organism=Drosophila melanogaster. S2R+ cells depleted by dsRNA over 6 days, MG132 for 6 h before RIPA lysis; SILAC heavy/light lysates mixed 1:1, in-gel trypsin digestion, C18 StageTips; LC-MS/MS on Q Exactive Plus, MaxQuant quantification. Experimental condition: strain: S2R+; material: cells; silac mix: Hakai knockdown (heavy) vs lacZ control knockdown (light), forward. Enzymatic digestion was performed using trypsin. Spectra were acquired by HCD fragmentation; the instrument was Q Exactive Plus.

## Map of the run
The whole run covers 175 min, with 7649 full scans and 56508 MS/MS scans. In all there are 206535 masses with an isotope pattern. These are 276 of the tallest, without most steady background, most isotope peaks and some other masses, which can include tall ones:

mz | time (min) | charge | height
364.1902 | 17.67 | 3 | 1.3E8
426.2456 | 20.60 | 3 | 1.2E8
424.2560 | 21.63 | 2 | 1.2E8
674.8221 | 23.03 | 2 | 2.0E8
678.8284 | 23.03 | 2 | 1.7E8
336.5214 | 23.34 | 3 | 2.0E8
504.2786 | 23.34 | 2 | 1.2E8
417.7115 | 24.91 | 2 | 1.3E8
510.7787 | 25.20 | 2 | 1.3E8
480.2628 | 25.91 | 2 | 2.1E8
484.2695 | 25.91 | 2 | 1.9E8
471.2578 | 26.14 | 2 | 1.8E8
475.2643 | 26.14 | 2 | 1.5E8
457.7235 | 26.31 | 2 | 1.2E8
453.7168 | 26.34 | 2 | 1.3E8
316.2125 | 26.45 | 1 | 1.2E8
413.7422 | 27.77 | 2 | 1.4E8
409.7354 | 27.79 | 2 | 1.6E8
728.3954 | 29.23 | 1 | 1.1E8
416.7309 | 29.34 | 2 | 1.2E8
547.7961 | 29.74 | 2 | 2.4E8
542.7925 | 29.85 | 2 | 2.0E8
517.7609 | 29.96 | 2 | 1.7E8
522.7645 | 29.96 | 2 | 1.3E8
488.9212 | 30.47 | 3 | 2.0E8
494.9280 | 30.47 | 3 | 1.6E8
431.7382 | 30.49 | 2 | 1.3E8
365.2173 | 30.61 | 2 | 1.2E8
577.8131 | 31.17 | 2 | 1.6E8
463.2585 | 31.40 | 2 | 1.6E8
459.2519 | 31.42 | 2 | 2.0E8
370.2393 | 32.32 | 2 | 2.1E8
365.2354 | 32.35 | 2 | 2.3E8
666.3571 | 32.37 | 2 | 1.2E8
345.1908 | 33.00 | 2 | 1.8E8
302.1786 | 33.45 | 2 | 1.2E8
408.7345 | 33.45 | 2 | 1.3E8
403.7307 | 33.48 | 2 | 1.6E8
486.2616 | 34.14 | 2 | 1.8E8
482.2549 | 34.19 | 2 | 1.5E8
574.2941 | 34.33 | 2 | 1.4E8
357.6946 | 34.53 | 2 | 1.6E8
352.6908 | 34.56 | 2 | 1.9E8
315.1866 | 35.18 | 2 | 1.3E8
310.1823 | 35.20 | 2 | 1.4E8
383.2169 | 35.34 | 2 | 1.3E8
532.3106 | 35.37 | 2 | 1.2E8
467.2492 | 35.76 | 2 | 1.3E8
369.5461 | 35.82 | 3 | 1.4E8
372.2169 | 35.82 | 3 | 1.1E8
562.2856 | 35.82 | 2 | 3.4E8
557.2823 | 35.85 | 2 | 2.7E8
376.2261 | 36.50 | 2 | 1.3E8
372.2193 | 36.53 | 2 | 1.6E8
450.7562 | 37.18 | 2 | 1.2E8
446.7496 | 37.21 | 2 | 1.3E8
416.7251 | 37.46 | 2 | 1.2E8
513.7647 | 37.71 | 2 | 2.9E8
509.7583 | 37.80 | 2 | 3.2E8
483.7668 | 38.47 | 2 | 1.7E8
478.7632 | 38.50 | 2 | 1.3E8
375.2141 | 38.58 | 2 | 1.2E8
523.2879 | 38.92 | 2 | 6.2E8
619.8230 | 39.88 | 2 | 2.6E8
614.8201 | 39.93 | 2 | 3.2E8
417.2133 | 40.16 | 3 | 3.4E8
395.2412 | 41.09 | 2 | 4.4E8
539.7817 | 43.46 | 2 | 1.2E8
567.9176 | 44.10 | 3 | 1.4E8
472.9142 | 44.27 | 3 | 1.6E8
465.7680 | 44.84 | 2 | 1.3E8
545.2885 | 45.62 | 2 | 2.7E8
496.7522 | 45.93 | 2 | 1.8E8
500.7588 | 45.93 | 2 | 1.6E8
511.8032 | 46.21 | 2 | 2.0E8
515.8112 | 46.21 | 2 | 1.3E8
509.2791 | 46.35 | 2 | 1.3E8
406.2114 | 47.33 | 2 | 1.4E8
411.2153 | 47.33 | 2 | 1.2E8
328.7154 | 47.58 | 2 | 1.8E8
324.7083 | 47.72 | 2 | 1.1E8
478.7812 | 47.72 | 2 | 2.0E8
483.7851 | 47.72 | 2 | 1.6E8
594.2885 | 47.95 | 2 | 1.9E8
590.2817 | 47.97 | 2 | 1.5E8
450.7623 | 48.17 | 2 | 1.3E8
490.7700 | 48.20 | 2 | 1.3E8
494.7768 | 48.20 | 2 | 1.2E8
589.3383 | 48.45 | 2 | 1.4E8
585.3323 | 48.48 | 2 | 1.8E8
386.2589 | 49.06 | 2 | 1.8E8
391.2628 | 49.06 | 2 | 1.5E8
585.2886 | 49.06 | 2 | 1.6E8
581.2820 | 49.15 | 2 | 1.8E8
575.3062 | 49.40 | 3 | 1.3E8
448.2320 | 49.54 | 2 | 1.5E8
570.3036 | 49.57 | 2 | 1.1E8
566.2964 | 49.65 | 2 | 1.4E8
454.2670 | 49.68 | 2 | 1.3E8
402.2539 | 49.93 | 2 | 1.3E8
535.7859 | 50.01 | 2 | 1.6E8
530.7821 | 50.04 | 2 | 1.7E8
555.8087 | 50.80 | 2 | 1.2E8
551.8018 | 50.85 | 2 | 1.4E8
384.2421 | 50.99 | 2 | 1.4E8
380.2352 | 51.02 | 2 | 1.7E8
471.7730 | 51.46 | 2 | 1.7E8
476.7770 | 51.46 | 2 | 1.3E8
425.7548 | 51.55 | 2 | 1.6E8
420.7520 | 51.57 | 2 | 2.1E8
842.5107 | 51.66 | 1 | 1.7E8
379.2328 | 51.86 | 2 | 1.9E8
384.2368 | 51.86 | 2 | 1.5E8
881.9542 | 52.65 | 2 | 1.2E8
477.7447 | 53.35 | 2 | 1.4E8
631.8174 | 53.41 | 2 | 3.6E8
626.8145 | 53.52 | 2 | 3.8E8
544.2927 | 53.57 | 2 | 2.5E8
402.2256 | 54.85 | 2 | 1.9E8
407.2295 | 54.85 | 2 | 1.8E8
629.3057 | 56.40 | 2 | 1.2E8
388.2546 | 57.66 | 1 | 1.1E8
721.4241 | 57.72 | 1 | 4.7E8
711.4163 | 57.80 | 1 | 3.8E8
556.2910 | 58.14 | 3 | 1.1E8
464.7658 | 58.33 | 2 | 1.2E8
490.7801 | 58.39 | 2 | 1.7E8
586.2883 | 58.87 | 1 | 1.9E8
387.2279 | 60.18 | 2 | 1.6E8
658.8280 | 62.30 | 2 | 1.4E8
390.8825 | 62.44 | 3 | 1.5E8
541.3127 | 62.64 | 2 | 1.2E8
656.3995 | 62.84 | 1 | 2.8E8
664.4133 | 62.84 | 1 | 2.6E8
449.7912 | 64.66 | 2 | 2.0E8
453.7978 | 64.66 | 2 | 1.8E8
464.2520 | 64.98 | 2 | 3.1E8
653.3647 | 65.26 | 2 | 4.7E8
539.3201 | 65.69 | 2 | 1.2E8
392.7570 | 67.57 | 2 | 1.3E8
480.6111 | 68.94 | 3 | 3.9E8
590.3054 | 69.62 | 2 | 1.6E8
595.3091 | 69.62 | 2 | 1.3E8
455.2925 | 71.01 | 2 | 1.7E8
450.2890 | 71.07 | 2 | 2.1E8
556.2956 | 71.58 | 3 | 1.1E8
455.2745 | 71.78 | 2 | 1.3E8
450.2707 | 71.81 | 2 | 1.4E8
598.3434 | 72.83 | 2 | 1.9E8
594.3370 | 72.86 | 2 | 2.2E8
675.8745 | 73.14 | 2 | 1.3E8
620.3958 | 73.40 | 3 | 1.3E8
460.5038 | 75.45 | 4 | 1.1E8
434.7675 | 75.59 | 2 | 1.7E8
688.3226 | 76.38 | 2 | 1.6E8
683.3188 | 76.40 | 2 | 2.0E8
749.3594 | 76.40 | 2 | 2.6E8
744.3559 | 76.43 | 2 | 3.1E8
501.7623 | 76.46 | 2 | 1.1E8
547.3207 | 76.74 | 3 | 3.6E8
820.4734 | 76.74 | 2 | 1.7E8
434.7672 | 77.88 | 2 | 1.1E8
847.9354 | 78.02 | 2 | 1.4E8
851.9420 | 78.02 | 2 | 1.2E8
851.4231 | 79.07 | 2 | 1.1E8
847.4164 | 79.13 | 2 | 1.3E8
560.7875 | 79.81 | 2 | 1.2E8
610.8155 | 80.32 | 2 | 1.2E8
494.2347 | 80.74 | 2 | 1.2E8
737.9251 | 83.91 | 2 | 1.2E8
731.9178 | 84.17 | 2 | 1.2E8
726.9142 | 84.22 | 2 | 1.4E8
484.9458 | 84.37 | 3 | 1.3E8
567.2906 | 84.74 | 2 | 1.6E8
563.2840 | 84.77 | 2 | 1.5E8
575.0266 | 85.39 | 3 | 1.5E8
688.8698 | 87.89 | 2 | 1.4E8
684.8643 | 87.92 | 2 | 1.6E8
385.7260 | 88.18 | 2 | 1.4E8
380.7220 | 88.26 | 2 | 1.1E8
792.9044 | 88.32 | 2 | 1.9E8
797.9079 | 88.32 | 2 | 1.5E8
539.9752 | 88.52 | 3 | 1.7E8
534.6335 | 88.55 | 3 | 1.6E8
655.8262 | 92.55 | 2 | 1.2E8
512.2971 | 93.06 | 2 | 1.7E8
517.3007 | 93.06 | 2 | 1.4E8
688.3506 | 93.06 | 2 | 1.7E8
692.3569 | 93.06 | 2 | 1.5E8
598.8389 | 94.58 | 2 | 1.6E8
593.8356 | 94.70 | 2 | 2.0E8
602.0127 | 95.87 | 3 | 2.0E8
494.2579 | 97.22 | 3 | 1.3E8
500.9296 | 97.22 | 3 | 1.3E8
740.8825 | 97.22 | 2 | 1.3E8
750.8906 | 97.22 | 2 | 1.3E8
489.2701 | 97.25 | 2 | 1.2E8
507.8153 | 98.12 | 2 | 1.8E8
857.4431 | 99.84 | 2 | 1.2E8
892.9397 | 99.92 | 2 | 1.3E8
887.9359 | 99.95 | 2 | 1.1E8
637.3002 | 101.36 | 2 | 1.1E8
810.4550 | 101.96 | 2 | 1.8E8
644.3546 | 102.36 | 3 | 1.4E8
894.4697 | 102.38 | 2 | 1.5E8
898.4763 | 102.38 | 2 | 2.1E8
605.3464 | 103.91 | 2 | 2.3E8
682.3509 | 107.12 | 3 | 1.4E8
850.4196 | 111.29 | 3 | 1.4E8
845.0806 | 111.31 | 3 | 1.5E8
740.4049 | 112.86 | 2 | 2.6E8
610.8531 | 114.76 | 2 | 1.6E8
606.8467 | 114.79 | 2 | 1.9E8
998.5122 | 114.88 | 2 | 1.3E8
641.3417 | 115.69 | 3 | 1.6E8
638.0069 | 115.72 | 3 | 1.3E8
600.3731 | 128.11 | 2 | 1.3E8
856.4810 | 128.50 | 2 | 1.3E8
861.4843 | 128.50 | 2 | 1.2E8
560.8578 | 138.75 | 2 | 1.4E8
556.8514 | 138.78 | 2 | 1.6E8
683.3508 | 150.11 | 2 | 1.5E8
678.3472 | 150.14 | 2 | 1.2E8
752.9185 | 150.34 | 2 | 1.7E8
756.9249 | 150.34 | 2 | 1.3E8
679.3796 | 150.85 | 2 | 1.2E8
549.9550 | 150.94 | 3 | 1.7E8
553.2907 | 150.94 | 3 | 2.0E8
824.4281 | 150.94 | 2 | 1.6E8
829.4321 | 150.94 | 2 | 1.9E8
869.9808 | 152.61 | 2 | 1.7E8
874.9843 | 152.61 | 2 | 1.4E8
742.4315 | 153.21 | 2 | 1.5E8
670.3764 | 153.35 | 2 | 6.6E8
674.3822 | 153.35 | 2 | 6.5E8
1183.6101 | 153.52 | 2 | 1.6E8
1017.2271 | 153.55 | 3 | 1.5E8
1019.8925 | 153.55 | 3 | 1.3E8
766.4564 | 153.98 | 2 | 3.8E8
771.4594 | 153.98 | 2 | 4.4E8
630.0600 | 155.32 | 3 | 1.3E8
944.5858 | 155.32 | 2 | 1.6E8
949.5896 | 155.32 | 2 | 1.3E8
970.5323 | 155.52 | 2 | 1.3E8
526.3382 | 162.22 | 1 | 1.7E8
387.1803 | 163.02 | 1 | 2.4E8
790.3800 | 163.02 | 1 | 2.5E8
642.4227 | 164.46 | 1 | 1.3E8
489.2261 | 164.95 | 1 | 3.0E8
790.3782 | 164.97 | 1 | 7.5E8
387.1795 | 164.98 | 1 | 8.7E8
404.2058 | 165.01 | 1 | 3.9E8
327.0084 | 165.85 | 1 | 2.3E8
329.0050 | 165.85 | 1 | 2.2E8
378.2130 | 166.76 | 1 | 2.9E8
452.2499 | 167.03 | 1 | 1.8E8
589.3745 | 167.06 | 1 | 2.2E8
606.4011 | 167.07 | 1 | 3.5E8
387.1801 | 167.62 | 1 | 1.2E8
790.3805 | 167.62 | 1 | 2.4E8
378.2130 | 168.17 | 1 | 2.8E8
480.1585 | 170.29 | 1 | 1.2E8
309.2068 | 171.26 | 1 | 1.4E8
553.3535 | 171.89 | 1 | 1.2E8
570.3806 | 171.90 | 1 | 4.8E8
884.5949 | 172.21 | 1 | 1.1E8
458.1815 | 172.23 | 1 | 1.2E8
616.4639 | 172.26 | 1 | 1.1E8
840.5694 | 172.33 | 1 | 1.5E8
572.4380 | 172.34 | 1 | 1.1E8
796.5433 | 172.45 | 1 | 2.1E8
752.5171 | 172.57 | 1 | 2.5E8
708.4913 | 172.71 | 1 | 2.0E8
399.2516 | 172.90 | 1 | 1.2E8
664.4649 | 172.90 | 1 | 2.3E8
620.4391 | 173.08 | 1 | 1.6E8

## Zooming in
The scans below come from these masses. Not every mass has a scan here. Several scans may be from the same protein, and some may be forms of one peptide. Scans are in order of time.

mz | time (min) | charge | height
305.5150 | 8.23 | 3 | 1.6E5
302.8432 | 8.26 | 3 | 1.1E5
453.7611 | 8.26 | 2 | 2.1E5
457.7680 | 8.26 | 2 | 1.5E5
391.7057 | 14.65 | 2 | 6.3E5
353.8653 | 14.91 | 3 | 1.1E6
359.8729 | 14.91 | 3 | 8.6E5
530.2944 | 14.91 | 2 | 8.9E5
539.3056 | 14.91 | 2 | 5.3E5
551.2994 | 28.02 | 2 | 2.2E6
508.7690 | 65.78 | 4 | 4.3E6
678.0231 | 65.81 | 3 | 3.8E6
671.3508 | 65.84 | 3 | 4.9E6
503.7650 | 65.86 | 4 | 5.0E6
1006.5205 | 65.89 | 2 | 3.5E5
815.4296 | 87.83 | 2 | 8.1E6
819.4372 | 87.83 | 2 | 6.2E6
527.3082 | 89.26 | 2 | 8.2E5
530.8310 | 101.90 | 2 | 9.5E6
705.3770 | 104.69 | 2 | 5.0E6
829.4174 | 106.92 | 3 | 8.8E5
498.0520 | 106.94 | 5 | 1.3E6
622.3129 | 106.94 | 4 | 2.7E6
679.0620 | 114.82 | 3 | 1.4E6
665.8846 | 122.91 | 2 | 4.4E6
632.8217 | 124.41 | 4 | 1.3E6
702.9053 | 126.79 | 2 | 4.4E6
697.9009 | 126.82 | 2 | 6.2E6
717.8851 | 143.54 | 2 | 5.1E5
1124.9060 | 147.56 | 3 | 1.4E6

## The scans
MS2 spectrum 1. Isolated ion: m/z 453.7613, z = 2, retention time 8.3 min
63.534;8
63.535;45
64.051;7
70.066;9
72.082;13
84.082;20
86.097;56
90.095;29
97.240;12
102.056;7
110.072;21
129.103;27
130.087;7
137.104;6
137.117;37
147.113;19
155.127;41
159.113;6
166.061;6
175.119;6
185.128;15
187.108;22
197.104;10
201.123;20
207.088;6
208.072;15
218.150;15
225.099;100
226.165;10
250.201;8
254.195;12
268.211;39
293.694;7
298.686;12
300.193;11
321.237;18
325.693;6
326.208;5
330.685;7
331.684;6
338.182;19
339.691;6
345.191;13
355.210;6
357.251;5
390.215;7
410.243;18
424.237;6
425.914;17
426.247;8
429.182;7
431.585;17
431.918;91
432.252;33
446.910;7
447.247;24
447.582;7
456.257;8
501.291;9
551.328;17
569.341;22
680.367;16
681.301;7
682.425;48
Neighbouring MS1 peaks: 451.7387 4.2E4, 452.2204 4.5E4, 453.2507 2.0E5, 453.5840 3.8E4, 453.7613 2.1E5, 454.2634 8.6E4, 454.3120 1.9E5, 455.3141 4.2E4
Fragment matches:
ion	m/z
y1	147.11
y2	218.15
y3	355.21
y4	456.26
y5	569.34
y6	682.43
y7^2	410.24
b2	225.10
b3	338.18
b6^2	345.19
y1-H2O	129.10
y1-NH3	130.09
y2-NH3	201.12
y5-H2O	551.33
b2-H2O	207.09
a2	197.10
immonium K-NH3	84.08
immonium L/I	86.10
immonium H	110.07
First choice: SHILTHAK
Confidence: secure, 99%

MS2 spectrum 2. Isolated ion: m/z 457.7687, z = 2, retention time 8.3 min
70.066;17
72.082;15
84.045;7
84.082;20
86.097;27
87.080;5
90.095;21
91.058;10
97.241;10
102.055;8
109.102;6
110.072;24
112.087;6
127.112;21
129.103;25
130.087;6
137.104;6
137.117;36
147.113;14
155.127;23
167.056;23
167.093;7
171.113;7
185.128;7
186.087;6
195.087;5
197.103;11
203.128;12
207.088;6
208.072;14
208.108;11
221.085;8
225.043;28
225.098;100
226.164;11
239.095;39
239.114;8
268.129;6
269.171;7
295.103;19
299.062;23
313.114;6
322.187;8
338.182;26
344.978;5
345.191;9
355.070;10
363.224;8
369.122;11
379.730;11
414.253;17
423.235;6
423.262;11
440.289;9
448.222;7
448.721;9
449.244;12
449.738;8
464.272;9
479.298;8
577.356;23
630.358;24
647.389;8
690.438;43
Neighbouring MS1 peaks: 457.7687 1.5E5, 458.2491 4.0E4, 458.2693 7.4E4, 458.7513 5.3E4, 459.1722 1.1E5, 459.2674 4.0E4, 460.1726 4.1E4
Relative to scan 1, this peptide measures about 8.01 Da heavier. Shared peaks include that scan's b2, b3 and b6^2. Moved by the same mass: that scan's y1 to 155.13, y2 to 226.16, y3 to 363.22, y4 to 464.27, y5 to 577.36.
Fragment matches:
ion	m/z
y1	155.13
y2	226.16
y3	363.22
y4	464.27
y5	577.36
y6	690.44
y7^2	414.25
b2	225.10
b3	338.18
b6^2	345.19
y1-H2O	137.12
b2-H2O	207.09
a2	197.10
internal-LTHA	423.24
immonium L/I	86.10
immonium H	110.07
First choice: SHILTHAK[Label:13C(6)15N(2)]
Confidence: secure, 99%

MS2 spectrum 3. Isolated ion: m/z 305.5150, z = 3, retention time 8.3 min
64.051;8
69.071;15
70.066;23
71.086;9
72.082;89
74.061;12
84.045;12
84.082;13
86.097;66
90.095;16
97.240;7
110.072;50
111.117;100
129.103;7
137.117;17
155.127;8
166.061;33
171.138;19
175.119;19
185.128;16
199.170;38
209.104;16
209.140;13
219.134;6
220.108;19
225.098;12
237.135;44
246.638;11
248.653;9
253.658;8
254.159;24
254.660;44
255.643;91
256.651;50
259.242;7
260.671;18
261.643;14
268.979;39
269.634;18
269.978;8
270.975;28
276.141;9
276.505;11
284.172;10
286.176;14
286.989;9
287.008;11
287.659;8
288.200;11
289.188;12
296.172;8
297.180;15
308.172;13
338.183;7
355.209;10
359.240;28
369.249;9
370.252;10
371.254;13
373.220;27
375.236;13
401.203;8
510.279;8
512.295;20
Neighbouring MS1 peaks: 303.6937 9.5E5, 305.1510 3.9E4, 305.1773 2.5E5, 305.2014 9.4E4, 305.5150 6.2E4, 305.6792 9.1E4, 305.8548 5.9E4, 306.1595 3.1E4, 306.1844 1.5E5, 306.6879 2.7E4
Fragment matches: none made
First choice: not identified

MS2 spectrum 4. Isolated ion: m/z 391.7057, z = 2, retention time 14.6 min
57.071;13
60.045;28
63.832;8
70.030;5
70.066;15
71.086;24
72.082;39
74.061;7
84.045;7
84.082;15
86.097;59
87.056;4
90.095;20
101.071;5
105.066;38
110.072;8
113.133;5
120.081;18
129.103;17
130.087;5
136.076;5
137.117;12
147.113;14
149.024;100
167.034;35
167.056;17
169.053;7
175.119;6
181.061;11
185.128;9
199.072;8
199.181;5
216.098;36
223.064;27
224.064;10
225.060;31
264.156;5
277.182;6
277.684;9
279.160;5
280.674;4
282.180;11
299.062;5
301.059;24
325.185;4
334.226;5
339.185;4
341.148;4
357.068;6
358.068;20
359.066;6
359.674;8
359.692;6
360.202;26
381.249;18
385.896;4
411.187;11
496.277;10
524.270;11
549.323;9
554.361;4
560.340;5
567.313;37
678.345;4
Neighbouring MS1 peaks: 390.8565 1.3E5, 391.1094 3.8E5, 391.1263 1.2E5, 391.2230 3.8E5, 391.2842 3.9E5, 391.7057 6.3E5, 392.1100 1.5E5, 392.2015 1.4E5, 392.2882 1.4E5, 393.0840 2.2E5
Fragment matches:
ion	m/z
y1	185.13
y2	282.18
y3	381.25
y4	496.28
y5	567.31
b2	216.10
y6-NH3	678.35
y6-H2O^2	339.19
b2-NH3	199.07
a1	60.05
immonium P	70.07
immonium V	72.08
immonium Q-NH3	84.05
immonium Q	101.07
First choice: SQADVPR[Label:13C(6)15N(4)]
Confidence: secure, 99%

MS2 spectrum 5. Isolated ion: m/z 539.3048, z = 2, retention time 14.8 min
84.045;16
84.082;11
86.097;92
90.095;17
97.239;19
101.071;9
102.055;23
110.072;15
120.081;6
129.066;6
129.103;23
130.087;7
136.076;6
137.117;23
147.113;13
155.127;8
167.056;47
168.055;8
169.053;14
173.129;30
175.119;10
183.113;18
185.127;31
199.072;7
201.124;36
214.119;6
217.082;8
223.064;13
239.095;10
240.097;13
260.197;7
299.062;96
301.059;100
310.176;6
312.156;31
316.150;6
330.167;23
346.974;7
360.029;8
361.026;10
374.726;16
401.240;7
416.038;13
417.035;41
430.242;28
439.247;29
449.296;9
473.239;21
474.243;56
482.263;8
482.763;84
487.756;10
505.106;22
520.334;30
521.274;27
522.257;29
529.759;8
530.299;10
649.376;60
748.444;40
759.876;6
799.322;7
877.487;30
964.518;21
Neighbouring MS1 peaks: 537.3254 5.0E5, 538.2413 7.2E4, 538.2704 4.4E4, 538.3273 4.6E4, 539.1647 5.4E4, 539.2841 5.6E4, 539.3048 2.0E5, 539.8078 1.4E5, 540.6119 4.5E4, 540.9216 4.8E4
Fragment matches:
ion	m/z
y1	185.13
y3	449.30
y4	520.33
y5	649.38
y6	748.44
y6^2	374.73
y7	877.49
y7^2	439.25
y8	964.52
y8^2	482.76
b2	201.12
b3	330.17
y7-H2O^2	430.24
b2-H2O	183.11
b3-H2O	312.16
a2	173.13
p-H2O^2	530.30
internal-SE-H2O	199.07
internal-SE	217.08
internal-SEV	316.15
immonium E-H2O	84.05
immonium L/I	86.10
immonium Q	101.07
immonium E	102.06
First choice: LSEVEAQK[Label:13C(6)15N(2)]R[Label:13C(6)15N(4)]
Confidence: secure, 99%

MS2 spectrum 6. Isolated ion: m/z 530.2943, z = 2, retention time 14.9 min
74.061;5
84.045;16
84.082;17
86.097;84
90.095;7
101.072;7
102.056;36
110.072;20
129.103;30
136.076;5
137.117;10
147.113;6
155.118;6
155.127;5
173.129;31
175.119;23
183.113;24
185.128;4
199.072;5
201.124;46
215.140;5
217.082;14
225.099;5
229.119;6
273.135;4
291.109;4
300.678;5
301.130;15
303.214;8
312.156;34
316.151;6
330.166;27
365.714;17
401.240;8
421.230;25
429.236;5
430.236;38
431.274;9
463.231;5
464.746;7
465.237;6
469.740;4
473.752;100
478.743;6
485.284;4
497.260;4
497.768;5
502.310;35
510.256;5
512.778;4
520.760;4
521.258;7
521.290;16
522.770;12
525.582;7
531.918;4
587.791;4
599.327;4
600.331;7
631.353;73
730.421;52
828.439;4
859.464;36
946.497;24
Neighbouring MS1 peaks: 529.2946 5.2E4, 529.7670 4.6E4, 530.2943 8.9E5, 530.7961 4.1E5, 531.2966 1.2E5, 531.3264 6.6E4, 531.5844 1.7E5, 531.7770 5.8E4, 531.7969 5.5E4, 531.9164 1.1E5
Compared with scan 5, this peptide measures about 18.02 Da lighter. The peaks in common include that scan's b2 and b3. Moved by the same mass, divided by the ion's charge: that scan's y3 to 431.27, y4 to 502.31, y5 to 631.35, y6 to 730.42, y6^2 to 365.71.
Fragment matches:
ion	m/z
y1	175.12
y2	303.21
y3	431.27
y4	502.31
y5	631.35
y6	730.42
y6^2	365.71
y7	859.46
y7^2	430.24
y8	946.50
y8^2	473.75
b2	201.12
b3	330.17
b4	429.24
y4-NH3	485.28
y7-H2O^2	421.23
y8-H2O^2	464.75
y8-NH3^2	465.24
b2-H2O	183.11
b3-H2O	312.16
a2	173.13
a4	401.24
p-H2O^2	521.29
internal-SE-H2O	199.07
internal-SE	217.08
internal-EV	229.12
internal-SEV	316.15
immonium E-H2O	84.05
immonium K-NH3	84.08
immonium L/I	86.10
immonium Q	101.07
immonium E	102.06
First choice: LSEVEAQKR
Confidence: secure, 99%

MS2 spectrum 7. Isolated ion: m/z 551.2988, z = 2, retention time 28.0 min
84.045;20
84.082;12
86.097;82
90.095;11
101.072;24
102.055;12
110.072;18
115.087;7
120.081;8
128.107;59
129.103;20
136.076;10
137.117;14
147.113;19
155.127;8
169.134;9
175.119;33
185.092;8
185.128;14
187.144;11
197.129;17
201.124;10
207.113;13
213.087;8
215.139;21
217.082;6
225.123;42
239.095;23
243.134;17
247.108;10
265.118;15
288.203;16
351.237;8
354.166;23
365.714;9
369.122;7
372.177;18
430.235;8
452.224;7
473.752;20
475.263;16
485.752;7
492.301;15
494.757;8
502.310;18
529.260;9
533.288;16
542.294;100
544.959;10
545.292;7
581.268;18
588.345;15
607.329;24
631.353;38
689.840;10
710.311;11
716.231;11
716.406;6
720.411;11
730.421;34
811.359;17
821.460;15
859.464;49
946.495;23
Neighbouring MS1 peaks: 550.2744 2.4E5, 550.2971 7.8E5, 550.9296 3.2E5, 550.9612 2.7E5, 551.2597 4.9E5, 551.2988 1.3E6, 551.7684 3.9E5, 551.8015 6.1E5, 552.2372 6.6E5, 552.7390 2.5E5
Against scan 6, this peptide measures about 42.01 Da heavier. Recurring here: scan 6's y4, y5, y6, y6^2, y7, y7^2, y8 and y8^2. Moved by the same mass: scan 6's b2 to 243.13, b3 to 372.18.
Fragment matches:
ion	m/z
y1	175.12
y4	502.31
y5	631.35
y6	730.42
y6^2	365.71
y7	859.46
y7^2	430.24
y8	946.50
y8^2	473.75
b2	243.13
b3	372.18
b2-H2O	225.12
b3-H2O	354.17
a1	128.11
a2	215.14
p-H2O^2	542.29
internal-SE	217.08
immonium E-H2O	84.05
immonium K-NH3	84.08
immonium L/I	86.10
immonium Q	101.07
immonium E	102.06
First choice: [Acetyl]-LSEVEAQKR
Confidence: probable, 85%

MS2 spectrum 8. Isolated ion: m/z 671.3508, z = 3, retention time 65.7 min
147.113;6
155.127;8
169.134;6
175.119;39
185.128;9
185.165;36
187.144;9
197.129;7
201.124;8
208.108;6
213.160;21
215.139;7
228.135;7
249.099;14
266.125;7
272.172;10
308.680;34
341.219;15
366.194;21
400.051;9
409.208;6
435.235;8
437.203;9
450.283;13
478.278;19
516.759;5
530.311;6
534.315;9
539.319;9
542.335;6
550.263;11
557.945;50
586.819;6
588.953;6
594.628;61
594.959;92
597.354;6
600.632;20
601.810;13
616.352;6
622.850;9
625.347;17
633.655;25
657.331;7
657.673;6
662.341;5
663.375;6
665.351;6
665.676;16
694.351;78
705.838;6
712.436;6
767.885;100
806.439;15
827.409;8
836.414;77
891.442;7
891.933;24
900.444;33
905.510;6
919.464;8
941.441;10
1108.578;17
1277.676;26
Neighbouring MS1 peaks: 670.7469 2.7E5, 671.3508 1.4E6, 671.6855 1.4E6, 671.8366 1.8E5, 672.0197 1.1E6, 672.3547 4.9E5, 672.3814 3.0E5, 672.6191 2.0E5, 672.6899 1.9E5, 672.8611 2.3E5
Fragment matches:
ion	m/z
y1	175.12
y5	616.35
y5^2	308.68
y6^2	366.19
y9^2	516.76
y11^2	601.81
y13^2	694.35
y14^2	767.89
y15^2	836.41
y15^3	557.95
y16^2	900.44
y16^3	600.63
y17^3	633.66
b2	213.16
b3	341.22
b4	478.28
b5	625.35
b17^2	919.46
y12-NH3^2	657.33
y15-H2O^2	827.41
y16-H2O^2	891.44
y16-NH3^2	891.93
a2	185.17
a4	450.28
a5	597.35
p-H2O^3	665.35
p-NH3^3	665.68
internal-VQ	228.14
internal-QH	266.13
First choice: IVQHFGQGIVSDDGRIDR
Confidence: secure, 99%

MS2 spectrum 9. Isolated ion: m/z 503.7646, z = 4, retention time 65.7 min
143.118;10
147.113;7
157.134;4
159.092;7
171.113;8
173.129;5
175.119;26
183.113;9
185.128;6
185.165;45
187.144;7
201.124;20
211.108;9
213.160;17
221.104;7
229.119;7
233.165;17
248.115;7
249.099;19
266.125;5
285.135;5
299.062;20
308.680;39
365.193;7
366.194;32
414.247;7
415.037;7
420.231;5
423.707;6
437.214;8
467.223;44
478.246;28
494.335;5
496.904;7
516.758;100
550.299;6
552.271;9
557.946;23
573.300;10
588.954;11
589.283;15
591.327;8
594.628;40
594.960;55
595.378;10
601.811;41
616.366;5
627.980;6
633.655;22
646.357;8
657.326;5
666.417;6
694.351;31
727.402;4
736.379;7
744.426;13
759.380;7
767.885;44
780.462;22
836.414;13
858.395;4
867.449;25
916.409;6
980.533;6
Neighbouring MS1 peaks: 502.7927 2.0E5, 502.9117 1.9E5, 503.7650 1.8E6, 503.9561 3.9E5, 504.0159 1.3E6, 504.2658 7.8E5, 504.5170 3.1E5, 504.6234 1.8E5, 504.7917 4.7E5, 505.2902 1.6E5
Same neutral mass as scan 8, in a different charge state and at about the same time. Shared peaks include scan 8's y6^2, y9^2, y11^2, y13^2, y14^2, y15^2, y15^3 and y17^3.
Fragment matches:
ion	m/z
y1	175.12
y5^2	308.68
y6^2	366.19
y7^2	423.71
y8^2	467.22
y9^2	516.76
y10^2	573.30
y11^2	601.81
y13^2	694.35
y14^2	767.89
y15^2	836.41
y15^3	557.95
y17^3	633.66
b2	213.16
b8	867.45
b9	980.53
y8-NH3	916.41
y12-NH3^2	657.33
a2	185.17
internal-GI-CO	143.12
internal-GI	171.11
internal-ID-CO	201.12
internal-ID	229.12
internal-QH	266.13
internal-HF	285.14
internal-VQH	365.19
First choice: IVQHFGQGIVSDDGRIDR
Confidence: secure, 99%

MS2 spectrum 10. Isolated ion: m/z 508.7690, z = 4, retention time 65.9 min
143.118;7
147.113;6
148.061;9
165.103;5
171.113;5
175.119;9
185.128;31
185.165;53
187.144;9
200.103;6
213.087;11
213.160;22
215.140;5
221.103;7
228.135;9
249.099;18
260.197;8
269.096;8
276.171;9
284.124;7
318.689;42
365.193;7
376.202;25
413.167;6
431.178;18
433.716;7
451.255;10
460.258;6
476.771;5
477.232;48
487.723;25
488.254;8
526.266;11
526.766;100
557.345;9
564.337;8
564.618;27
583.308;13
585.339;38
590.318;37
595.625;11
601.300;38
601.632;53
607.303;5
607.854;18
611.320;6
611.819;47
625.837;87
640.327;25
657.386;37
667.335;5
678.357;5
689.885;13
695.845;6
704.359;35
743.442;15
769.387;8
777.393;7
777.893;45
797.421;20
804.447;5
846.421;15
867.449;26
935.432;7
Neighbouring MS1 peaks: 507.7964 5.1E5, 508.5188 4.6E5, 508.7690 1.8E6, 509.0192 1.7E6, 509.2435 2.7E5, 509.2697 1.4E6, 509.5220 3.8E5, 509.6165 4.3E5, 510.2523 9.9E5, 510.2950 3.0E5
Relative to scan 8, the neutral mass is about 20.02 Da heavier. Shared peaks include scan 8's b2. Moved by the same mass, divided by the ion's charge: that scan's y5^2 to 318.69, y6^2 to 376.20, y9^2 to 526.77, y11^2 to 611.82, y13^2 to 704.36.
Fragment matches:
ion	m/z
y1	185.13
y5^2	318.69
y6^2	376.20
y7^2	433.72
y8^2	477.23
y9^2	526.77
y10^2	583.31
y11^2	611.82
y13^2	704.36
y14^2	777.89
y15^2	846.42
y15^3	564.62
y16^3	607.30
y17^3	640.33
b2	213.16
b8	867.45
y12-NH3^2	667.34
y13-NH3^2	695.85
y14-NH3^2	769.39
a2	185.17
internal-GI-CO	143.12
internal-GI	171.11
internal-VQ	228.14
internal-VQH	365.19
First choice: IVQHFGQGIVSDDGR[Label:13C(6)15N(4)]IDR[Label:13C(6)15N(4)]
Confidence: secure, 99%

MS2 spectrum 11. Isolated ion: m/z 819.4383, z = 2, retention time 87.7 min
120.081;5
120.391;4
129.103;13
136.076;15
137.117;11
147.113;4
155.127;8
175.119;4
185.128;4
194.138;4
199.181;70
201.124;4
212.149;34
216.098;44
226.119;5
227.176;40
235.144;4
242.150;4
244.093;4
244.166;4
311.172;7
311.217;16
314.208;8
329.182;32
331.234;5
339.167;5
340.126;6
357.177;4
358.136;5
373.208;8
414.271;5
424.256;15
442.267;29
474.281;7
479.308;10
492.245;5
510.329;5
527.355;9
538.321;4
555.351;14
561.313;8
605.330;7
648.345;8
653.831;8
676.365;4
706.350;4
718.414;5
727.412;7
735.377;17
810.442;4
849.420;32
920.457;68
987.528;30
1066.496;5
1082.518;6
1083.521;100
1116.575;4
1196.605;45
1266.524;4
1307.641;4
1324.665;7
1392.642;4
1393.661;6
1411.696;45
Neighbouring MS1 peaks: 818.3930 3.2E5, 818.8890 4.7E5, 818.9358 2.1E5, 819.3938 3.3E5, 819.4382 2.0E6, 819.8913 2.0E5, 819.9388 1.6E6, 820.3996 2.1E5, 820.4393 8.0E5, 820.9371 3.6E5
Fragment matches:
ion	m/z
y1	155.13
y2	212.15
y3	311.22
y4	474.28
y5	561.31
y6	648.35
y7	735.38
y8	849.42
y9	920.46
y10	1083.52
y11	1196.61
y12	1324.67
y13	1411.70
y13^2	706.35
b2	227.18
b3	314.21
b4	442.27
b5	555.35
b6	718.41
y1-H2O	137.12
y2-H2O	194.14
y10-NH3	1066.50
y12-NH3	1307.64
y12-H2O^2	653.83
b4-H2O	424.26
b5-NH3	538.32
a2	199.18
a4	414.27
a5	527.36
internal-IS	201.12
internal-SQ	216.10
internal-QL	242.15
internal-ISQ-H2O	311.17
internal-ISQ	329.18
internal-SQLY	492.25
immonium Y	136.08
First choice: LISQLYANSSSYVGK[Label:13C(6)15N(2)]
Confidence: secure, 99%

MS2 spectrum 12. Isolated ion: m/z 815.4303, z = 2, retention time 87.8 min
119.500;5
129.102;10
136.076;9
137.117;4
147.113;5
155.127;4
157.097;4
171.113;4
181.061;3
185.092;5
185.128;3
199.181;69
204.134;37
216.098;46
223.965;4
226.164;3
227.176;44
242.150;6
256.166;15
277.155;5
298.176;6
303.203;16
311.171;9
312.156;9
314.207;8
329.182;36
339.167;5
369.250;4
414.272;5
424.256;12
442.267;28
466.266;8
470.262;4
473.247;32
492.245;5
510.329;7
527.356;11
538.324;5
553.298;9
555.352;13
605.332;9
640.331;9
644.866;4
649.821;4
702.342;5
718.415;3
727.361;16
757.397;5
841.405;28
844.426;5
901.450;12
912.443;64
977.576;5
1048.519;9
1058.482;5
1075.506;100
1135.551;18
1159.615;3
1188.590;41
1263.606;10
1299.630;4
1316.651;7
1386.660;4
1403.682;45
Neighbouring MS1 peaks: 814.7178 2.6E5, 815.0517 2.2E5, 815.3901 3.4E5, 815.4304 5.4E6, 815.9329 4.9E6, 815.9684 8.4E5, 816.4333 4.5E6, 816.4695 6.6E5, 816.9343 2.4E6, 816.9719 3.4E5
Relative to scan 11, this peptide measures about 8.02 Da lighter. Shared peaks include scan 11's b2, b3, b4, b5 and b6. Shifted by that mass: scan 11's y1 to 147.11, y2 to 204.13, y3 to 303.20, y4 to 466.27, y5 to 553.30.
Fragment matches:
ion	m/z
y1	147.11
y2	204.13
y3	303.20
y4	466.27
y5	553.30
y6	640.33
y7	727.36
y8	841.41
y9	912.44
y10	1075.51
y11	1188.59
y12	1316.65
y13	1403.68
y13^2	702.34
b2	227.18
b3	314.21
b4	442.27
b5	555.35
b6	718.42
y1-H2O	129.10
y10-NH3	1058.48
y12-NH3	1299.63
y12-H2O^2	649.82
y13-NH3	1386.66
b4-H2O	424.26
b5-NH3	538.32
a2	199.18
a4	414.27
a5	527.36
internal-VG	157.10
internal-SQ	216.10
internal-QL	242.15
internal-LY	277.16
internal-ISQ-H2O	311.17
internal-ISQ	329.18
internal-SQLY	492.25
immonium Y	136.08
First choice: LISQLYANSSSYVGK
Confidence: secure, 99%

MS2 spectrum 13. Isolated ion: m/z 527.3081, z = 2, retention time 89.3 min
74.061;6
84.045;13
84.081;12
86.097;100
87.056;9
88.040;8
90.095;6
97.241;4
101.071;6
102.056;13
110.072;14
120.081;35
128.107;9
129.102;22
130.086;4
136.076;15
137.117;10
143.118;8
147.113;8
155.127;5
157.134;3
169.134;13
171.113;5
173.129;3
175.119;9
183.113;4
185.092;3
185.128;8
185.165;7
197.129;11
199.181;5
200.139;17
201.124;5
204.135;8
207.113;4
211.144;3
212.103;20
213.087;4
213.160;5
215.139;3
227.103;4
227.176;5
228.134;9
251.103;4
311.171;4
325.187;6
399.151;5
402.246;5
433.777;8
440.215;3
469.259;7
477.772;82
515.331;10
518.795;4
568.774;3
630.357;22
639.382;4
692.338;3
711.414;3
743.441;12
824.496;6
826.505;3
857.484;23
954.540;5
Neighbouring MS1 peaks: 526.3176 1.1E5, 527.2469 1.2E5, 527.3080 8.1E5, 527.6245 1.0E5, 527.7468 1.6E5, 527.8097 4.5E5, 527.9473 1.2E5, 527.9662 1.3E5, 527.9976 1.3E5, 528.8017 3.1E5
Fragment matches:
ion	m/z
y1	175.12
y3	402.25
y4	515.33
y5	630.36
y6	743.44
y7	857.48
y8	954.54
y8^2	477.77
b2	197.13
b3	311.17
y8-NH3^2	469.26
a2	169.13
p-NH3^2	518.80
internal-NI-CO	200.14
internal-PN	212.10
internal-NI	228.13
internal-PNI	325.19
internal-PNID	440.22
immonium L/I	86.10
immonium N	87.06
immonium D	88.04
First choice: VPNIDINLR
Confidence: secure, 99%

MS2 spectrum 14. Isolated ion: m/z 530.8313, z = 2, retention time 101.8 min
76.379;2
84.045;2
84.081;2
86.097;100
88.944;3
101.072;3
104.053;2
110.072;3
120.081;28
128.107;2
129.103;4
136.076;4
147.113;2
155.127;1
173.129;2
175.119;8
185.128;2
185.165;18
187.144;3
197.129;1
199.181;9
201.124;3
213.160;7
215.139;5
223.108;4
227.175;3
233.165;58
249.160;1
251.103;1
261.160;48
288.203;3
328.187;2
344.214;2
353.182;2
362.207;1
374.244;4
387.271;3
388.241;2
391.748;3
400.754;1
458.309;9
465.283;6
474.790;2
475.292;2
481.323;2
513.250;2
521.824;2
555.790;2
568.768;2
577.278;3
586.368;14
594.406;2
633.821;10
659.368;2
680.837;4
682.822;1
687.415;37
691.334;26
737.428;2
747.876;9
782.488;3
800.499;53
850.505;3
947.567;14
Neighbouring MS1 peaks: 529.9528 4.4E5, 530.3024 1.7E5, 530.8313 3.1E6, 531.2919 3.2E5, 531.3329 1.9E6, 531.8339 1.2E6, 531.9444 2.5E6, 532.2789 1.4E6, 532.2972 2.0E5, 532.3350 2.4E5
Fragment matches:
ion	m/z
y1	175.12
y2	288.20
y3	387.27
y4	458.31
y5	586.37
y6	687.42
y6^2	344.21
y7	800.50
y7^2	400.75
y8	947.57
b2	261.16
b3	374.24
b4	475.29
y7-H2O	782.49
y7-H2O^2	391.75
y8-H2O^2	465.28
a2	233.17
p-H2O^2	521.82
internal-VL-CO	185.17
internal-LT-CO	187.14
internal-LT-H2O	197.13
internal-VL	213.16
internal-LT	215.14
internal-FLT	362.21
immonium Q-NH3	84.05
immonium L/I	86.10
immonium Q	101.07
immonium F	120.08
First choice: IFLTQAVLR
Confidence: secure, 99%

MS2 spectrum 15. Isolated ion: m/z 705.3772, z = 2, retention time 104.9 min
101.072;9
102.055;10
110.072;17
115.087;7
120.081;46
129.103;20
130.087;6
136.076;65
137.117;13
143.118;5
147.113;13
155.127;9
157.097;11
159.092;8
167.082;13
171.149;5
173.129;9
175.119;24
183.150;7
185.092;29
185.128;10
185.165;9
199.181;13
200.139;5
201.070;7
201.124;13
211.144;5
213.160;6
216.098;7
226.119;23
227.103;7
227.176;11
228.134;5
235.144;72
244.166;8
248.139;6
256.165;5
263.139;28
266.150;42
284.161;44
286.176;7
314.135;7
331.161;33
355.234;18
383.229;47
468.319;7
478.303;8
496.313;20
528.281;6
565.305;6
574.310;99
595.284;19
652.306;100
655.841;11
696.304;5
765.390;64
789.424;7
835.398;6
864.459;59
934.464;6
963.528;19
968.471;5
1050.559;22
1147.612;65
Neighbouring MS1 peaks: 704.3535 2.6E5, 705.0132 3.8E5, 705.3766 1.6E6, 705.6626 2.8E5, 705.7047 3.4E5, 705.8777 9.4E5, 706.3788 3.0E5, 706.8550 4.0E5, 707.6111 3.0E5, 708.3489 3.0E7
Fragment matches:
ion	m/z
y1	175.12
y5	595.28
y6	652.31
y7	765.39
y8	864.46
y9	963.53
y10	1050.56
y11	1147.61
y11^2	574.31
y12^2	655.84
b2	263.14
y11-H2O^2	565.31
b5-H2O	528.28
a2	235.14
internal-PS-CO	157.10
internal-PS-H2O	167.08
internal-PS	185.09
internal-VL-CO	185.17
internal-VL	213.16
internal-GGT	216.10
internal-LGG	228.13
internal-PSV-H2O	266.15
internal-PSV	284.16
internal-SVV	286.18
internal-PSVV	383.23
internal-PSVVL	496.31
immonium F	120.08
immonium Y	136.08
First choice: VYPSVVLGGTFDR
Confidence: secure, 99%

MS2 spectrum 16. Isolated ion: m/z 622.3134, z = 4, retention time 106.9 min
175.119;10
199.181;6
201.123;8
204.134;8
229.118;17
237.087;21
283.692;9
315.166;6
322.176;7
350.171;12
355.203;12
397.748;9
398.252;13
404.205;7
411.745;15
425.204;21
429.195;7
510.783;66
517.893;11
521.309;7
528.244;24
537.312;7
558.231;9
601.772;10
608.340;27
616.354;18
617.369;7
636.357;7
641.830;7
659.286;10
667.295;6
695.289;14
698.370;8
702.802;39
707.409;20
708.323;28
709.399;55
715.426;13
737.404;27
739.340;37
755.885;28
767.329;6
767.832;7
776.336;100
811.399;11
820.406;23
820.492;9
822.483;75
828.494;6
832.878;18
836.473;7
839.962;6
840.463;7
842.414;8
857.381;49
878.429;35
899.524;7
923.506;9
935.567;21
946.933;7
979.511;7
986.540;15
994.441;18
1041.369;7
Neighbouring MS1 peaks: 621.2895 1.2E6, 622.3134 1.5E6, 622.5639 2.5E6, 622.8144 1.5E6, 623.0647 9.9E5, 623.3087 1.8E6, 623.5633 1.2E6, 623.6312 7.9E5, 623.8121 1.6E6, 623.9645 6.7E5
Fragment matches:
ion	m/z
y1	175.12
y6	857.38
y6^2	429.20
y7	994.44
y9^2	601.77
y10^2	659.29
y11^2	702.80
y12^2	776.34
y12^3	517.89
y13^2	832.88
y15^2	946.93
b3	398.25
b6	709.40
b6^2	355.20
b7	822.48
b7^2	411.75
b8	935.57
y12-H2O^2	767.33
internal-DL-CO	201.12
internal-DL	229.12
y12-H2O^2+i	767.83
First choice: LRQPVDLIFSDAHHPELC[Nethylmaleimide]DR
Confidence: secure, 99%

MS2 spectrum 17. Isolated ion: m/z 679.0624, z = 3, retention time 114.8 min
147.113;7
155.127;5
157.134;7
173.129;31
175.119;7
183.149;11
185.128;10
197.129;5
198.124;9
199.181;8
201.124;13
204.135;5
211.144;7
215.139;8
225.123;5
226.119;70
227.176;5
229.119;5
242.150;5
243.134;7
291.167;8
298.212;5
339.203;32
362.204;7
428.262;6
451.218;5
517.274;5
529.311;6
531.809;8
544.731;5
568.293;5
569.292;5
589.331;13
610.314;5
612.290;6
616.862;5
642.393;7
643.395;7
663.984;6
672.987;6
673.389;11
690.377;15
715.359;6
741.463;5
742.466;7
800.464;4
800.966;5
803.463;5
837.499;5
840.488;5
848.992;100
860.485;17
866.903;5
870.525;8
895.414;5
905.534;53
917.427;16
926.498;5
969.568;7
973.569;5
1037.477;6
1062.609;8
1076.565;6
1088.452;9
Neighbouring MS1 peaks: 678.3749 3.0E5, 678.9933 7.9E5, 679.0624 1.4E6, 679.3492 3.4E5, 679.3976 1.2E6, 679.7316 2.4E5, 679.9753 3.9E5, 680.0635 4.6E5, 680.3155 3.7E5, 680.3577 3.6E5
Fragment matches:
ion	m/z
y1	147.11
y2	204.14
y3	291.17
y4	362.20
y7	589.33
y8	690.38
y9	803.46
y10	860.49
y11	973.57
y16^2	800.46
y17^2	848.99
y18^2	905.53
y19^2	969.57
b2	226.12
b3	339.20
b9	1062.61
b9^2	531.81
b11^2	616.86
b16^2	837.50
a2	198.12
p-NH3^3	673.39
internal-IA-CO	157.13
internal-LP-CO	183.15
internal-IA	185.13
internal-LT-H2O	197.13
internal-II-CO	199.18
internal-LP	211.14
internal-LT	215.14
internal-II	227.18
internal-QL	242.15
y16^2+i	800.97
First choice: PQLPPRPYIIGLTGGIASGK
Confidence: secure, 99%

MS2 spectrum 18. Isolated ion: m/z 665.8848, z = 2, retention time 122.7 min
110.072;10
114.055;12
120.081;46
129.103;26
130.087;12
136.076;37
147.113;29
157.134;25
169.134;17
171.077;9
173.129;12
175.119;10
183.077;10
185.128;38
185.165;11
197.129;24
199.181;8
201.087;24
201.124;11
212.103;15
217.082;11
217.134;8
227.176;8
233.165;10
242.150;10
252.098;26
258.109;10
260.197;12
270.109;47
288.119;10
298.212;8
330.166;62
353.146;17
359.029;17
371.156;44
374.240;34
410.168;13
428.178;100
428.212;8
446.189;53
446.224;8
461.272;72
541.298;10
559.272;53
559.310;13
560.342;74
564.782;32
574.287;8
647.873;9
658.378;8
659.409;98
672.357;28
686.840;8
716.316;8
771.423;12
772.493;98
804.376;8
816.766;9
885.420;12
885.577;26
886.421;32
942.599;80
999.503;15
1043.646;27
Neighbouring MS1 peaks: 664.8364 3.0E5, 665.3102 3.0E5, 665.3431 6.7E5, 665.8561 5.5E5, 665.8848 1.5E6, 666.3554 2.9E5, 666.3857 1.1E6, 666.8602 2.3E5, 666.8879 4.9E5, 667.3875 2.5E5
Fragment matches:
ion	m/z
y1	147.11
y2	260.20
y3	374.24
y4	461.27
y5	560.34
y6	659.41
y7	772.49
y8	885.58
y9	942.60
y10	1043.65
b1	114.06
b2	201.09
b3	288.12
b5	446.19
b6	559.27
b7	672.36
b8	771.42
y1-H2O	129.10
y1-NH3	130.09
b2-H2O	183.08
b3-H2O	270.11
b4-H2O	371.16
b5-H2O	428.18
internal-LL-CO	199.18
internal-LL	227.18
First choice: [Acetyl]-ASSTGLLVVSNIK
Confidence: secure, 99%

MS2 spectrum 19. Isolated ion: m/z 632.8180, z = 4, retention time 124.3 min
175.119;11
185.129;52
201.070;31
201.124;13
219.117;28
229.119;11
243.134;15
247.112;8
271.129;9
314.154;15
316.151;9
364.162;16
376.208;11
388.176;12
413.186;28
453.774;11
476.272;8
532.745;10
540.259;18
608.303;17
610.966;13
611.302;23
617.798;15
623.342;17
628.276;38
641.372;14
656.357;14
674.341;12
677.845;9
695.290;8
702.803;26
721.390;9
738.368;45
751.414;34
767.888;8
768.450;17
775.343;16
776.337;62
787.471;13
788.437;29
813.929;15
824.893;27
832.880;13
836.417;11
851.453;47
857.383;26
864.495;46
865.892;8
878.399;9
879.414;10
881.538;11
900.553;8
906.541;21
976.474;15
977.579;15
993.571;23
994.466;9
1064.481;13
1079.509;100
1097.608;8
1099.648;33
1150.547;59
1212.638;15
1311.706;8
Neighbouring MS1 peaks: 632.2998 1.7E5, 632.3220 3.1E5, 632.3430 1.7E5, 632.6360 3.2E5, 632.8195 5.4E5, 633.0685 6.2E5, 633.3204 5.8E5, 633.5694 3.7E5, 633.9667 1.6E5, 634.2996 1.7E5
Fragment matches: none made
First choice: no peptide assigned

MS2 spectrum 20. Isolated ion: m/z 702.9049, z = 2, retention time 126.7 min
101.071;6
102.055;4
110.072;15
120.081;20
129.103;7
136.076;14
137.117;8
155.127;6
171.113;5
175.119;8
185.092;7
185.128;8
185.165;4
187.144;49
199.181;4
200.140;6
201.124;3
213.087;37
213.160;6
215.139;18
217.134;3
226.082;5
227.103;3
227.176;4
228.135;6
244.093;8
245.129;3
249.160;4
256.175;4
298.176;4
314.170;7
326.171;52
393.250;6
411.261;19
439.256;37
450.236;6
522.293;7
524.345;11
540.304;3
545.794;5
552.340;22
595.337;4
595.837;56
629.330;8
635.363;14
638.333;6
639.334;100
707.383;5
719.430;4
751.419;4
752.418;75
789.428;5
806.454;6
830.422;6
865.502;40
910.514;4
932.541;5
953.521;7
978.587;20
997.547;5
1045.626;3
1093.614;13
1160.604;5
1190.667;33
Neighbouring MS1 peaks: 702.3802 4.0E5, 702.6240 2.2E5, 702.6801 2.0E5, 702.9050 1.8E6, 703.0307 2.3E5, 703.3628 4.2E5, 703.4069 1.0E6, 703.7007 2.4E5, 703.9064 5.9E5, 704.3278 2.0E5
Fragment matches:
ion	m/z
y1	185.13
y2	314.17
y5	639.33
y6	752.42
y7	865.50
y8	978.59
y9	1093.61
y10	1190.67
y10^2	595.84
b2	215.14
b5	540.30
b5-H2O	522.29
a2	187.14
internal-PD-CO	185.09
internal-LI-CO	199.18
internal-PD	213.09
internal-LI	227.18
internal-LPD	326.17
internal-LPDL	439.26
internal-PDLIL	552.34
immonium E	102.06
First choice: TLPDLILPVEER[Label:13C(6)15N(4)]
Confidence: secure, 99%

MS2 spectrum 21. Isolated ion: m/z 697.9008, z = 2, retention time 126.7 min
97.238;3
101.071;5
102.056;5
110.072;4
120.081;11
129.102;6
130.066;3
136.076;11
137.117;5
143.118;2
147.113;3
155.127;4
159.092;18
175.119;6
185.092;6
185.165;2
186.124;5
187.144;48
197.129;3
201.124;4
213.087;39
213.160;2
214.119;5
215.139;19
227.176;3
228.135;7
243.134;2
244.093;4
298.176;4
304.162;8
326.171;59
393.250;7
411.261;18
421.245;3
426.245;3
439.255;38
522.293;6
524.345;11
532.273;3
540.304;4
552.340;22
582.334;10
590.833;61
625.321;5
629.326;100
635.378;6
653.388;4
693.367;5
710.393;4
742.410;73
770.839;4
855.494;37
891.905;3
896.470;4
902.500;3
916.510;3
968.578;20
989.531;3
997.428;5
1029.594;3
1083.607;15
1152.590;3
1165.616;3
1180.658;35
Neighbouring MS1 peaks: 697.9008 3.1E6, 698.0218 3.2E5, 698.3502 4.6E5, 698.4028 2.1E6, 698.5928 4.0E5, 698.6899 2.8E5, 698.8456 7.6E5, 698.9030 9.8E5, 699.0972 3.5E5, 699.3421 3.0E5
Against scan 20, this peptide measures about 10.01 Da lighter. The peaks in common include that scan's b2 and b5. Shifted by that mass: scan 20's y1 to 175.12, y2 to 304.16, y5 to 629.33, y6 to 742.41, y7 to 855.49.
Fragment matches:
ion	m/z
y1	175.12
y2	304.16
y4	532.27
y5	629.33
y6	742.41
y7	855.49
y8	968.58
y9	1083.61
y10	1180.66
y10^2	590.83
b2	215.14
b5	540.30
b6	653.39
b2-H2O	197.13
b5-H2O	522.29
b6-H2O	635.38
a2	187.14
internal-PD-CO	185.09
internal-PD	213.09
internal-LI	227.18
internal-LPD	326.17
internal-LPDL	439.26
internal-PDLIL	552.34
immonium E	102.06
First choice: TLPDLILPVEER
Confidence: secure, 99%

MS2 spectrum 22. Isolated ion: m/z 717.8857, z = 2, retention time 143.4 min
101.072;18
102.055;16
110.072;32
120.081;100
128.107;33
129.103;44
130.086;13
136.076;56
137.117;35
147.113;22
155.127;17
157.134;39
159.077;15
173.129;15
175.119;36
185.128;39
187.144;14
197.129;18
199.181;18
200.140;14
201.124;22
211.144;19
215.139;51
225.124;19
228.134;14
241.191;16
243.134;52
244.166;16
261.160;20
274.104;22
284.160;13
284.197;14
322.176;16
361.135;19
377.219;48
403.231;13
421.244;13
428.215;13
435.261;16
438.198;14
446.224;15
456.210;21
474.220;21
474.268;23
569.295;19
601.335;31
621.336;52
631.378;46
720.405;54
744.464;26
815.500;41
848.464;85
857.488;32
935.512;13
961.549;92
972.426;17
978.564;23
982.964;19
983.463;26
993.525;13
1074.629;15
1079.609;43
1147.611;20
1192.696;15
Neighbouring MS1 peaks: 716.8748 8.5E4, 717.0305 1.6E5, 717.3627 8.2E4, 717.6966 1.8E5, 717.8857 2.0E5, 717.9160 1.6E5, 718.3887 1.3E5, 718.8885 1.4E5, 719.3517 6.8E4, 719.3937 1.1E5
Fragment matches:
ion	m/z
y1	175.12
y3	403.23
y4	474.27
y5	621.34
y6	720.41
y7	848.46
y8	961.55
y9	1074.63
b2	159.08
b3	274.10
b4	361.14
b5	474.22
b5-H2O	456.21
b6-H2O	569.30
a5	446.22
immonium Q	101.07
immonium F	120.08
First choice: TGDSLLQVFALDR
Confidence: secure, 99%

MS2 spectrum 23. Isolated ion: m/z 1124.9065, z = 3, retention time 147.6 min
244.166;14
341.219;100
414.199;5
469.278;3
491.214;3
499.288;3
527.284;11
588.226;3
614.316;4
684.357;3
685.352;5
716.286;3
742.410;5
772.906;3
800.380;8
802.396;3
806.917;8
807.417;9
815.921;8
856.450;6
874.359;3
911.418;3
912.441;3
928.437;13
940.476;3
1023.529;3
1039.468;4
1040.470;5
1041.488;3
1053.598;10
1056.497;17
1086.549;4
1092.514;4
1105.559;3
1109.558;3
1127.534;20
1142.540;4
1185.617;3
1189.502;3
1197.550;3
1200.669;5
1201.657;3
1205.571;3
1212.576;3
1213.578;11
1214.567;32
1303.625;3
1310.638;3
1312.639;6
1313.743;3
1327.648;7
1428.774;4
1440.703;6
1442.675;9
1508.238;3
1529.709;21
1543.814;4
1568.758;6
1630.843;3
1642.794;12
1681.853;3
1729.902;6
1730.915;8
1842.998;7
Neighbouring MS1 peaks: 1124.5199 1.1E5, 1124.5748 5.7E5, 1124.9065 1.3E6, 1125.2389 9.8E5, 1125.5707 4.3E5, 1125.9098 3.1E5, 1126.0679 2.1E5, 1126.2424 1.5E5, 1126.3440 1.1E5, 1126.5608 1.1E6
Fragment matches:
ion	m/z
y2	244.17
y3	341.22
y4	469.28
y6	685.35
y7	800.38
y8	928.44
y9	1056.50
y10	1127.53
y11	1214.57
y12	1327.65
y13	1442.68
y14	1529.71
y15	1642.79
b4	414.20
b5	527.28
b6	614.32
b7	742.41
b10	1053.60
b11	1200.67
b12	1313.74
b13	1428.77
b14	1543.81
b15	1630.84
b15^2	815.92
b16	1729.90
b17	1843.00
y8-NH3	911.42
y9-NH3	1039.47
y11-NH3	1197.55
b15-H2O^2	806.92
b16-H2O^2	856.45
a5	499.29
internal-FLDD	491.21
b15-H2O^2+i	807.42
y9-NH3+i	1040.47
b16+i	1730.92
First choice: ADLNISKPTIFLDDSVISDLSAQQDDTQPPK picked at isotope +1
Confidence: secure, 99%

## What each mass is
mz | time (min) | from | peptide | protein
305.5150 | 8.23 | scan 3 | not assigned | -
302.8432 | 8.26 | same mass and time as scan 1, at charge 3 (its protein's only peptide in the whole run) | SHILTHAK | pho (rests on one peptide)
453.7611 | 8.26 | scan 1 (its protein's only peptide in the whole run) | SHILTHAK | pho (rests on one peptide)
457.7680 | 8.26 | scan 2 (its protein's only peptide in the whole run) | SHILTHAK[Label:13C(6)15N(2)] | pho (rests on one peptide)
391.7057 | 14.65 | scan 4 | SQADVPR[Label:13C(6)15N(4)] | Bifunctional coenzyme A synthase (Q29QT3)
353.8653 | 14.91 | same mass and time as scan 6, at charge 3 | LSEVEAQKR | Bifunctional coenzyme A synthase (Q29QT3)
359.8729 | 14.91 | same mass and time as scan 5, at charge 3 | LSEVEAQK[Label:13C(6)15N(2)]R[Label:13C(6)15N(4)] | Bifunctional coenzyme A synthase (Q29QT3)
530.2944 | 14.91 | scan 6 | LSEVEAQKR | Bifunctional coenzyme A synthase (Q29QT3)
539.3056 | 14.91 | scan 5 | LSEVEAQK[Label:13C(6)15N(2)]R[Label:13C(6)15N(4)] | Bifunctional coenzyme A synthase (Q29QT3)
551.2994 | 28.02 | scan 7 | [Acetyl]-LSEVEAQKR | Bifunctional coenzyme A synthase (Q29QT3)
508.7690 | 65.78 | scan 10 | IVQHFGQGIVSDDGR[Label:13C(6)15N(4)]IDR[Label:13C(6)15N(4)] | Bifunctional coenzyme A synthase (Q29QT3)
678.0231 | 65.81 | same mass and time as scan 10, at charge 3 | IVQHFGQGIVSDDGR[Label:13C(6)15N(4)]IDR[Label:13C(6)15N(4)] | Bifunctional coenzyme A synthase (Q29QT3)
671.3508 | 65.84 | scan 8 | IVQHFGQGIVSDDGRIDR | Bifunctional coenzyme A synthase (Q29QT3)
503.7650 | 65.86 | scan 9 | IVQHFGQGIVSDDGRIDR | Bifunctional coenzyme A synthase (Q29QT3)
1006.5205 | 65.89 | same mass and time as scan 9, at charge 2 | IVQHFGQGIVSDDGRIDR | Bifunctional coenzyme A synthase (Q29QT3)
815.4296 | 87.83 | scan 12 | LISQLYANSSSYVGK | Bifunctional coenzyme A synthase (Q29QT3)
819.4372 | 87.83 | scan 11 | LISQLYANSSSYVGK[Label:13C(6)15N(2)] | Bifunctional coenzyme A synthase (Q29QT3)
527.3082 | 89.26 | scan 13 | VPNIDINLR | Uncharacterized protein, isoform C (Q7PLP5)
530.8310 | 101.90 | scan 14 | IFLTQAVLR | Bifunctional coenzyme A synthase (Q29QT3)
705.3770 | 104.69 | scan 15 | VYPSVVLGGTFDR | Bifunctional coenzyme A synthase (Q29QT3)
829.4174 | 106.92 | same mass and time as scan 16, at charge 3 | LRQPVDLIFSDAHHPELC[Nethylmaleimide]DR | Bifunctional coenzyme A synthase (Q29QT3)
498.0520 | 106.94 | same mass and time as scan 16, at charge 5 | LRQPVDLIFSDAHHPELC[Nethylmaleimide]DR | Bifunctional coenzyme A synthase (Q29QT3)
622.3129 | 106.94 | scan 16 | LRQPVDLIFSDAHHPELC[Nethylmaleimide]DR | Bifunctional coenzyme A synthase (Q29QT3)
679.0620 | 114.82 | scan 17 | PQLPPRPYIIGLTGGIASGK | Bifunctional coenzyme A synthase (Q29QT3)
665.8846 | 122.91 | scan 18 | [Acetyl]-ASSTGLLVVSNIK | Bifunctional coenzyme A synthase (Q29QT3)
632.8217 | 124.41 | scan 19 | not assigned | -
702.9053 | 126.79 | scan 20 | TLPDLILPVEER[Label:13C(6)15N(4)] | Bifunctional coenzyme A synthase (Q29QT3)
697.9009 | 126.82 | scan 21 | TLPDLILPVEER | Bifunctional coenzyme A synthase (Q29QT3)
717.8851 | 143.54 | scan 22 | TGDSLLQVFALDR | Uncharacterized protein, isoform C (Q7PLP5)
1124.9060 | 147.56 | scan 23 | ADLNISKPTIFLDDSVISDLSAQQDDTQPPK picked at isotope +1 | Bifunctional coenzyme A synthase (Q29QT3)

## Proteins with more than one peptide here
- Scans 4, 5, 6, 7, 8, 9, 10, 11, 12, 14, 15, 16, 17, 18, 20, 21 and 23: 11 peptides of Bifunctional coenzyme A synthase (Q29QT3). These scans cover residues 13-25, 66-80, 101-120, 123-166, 173-181, 200-211, 316-335, 370-387, 425-431 and 472-480 of its 529 residues.
- Scans 13 and 22: 2 peptides of Uncharacterized protein, isoform C (BEST:GM10035, Q7PLP5). These scans cover residues 387-395 and 434-446 of its 1124 residues.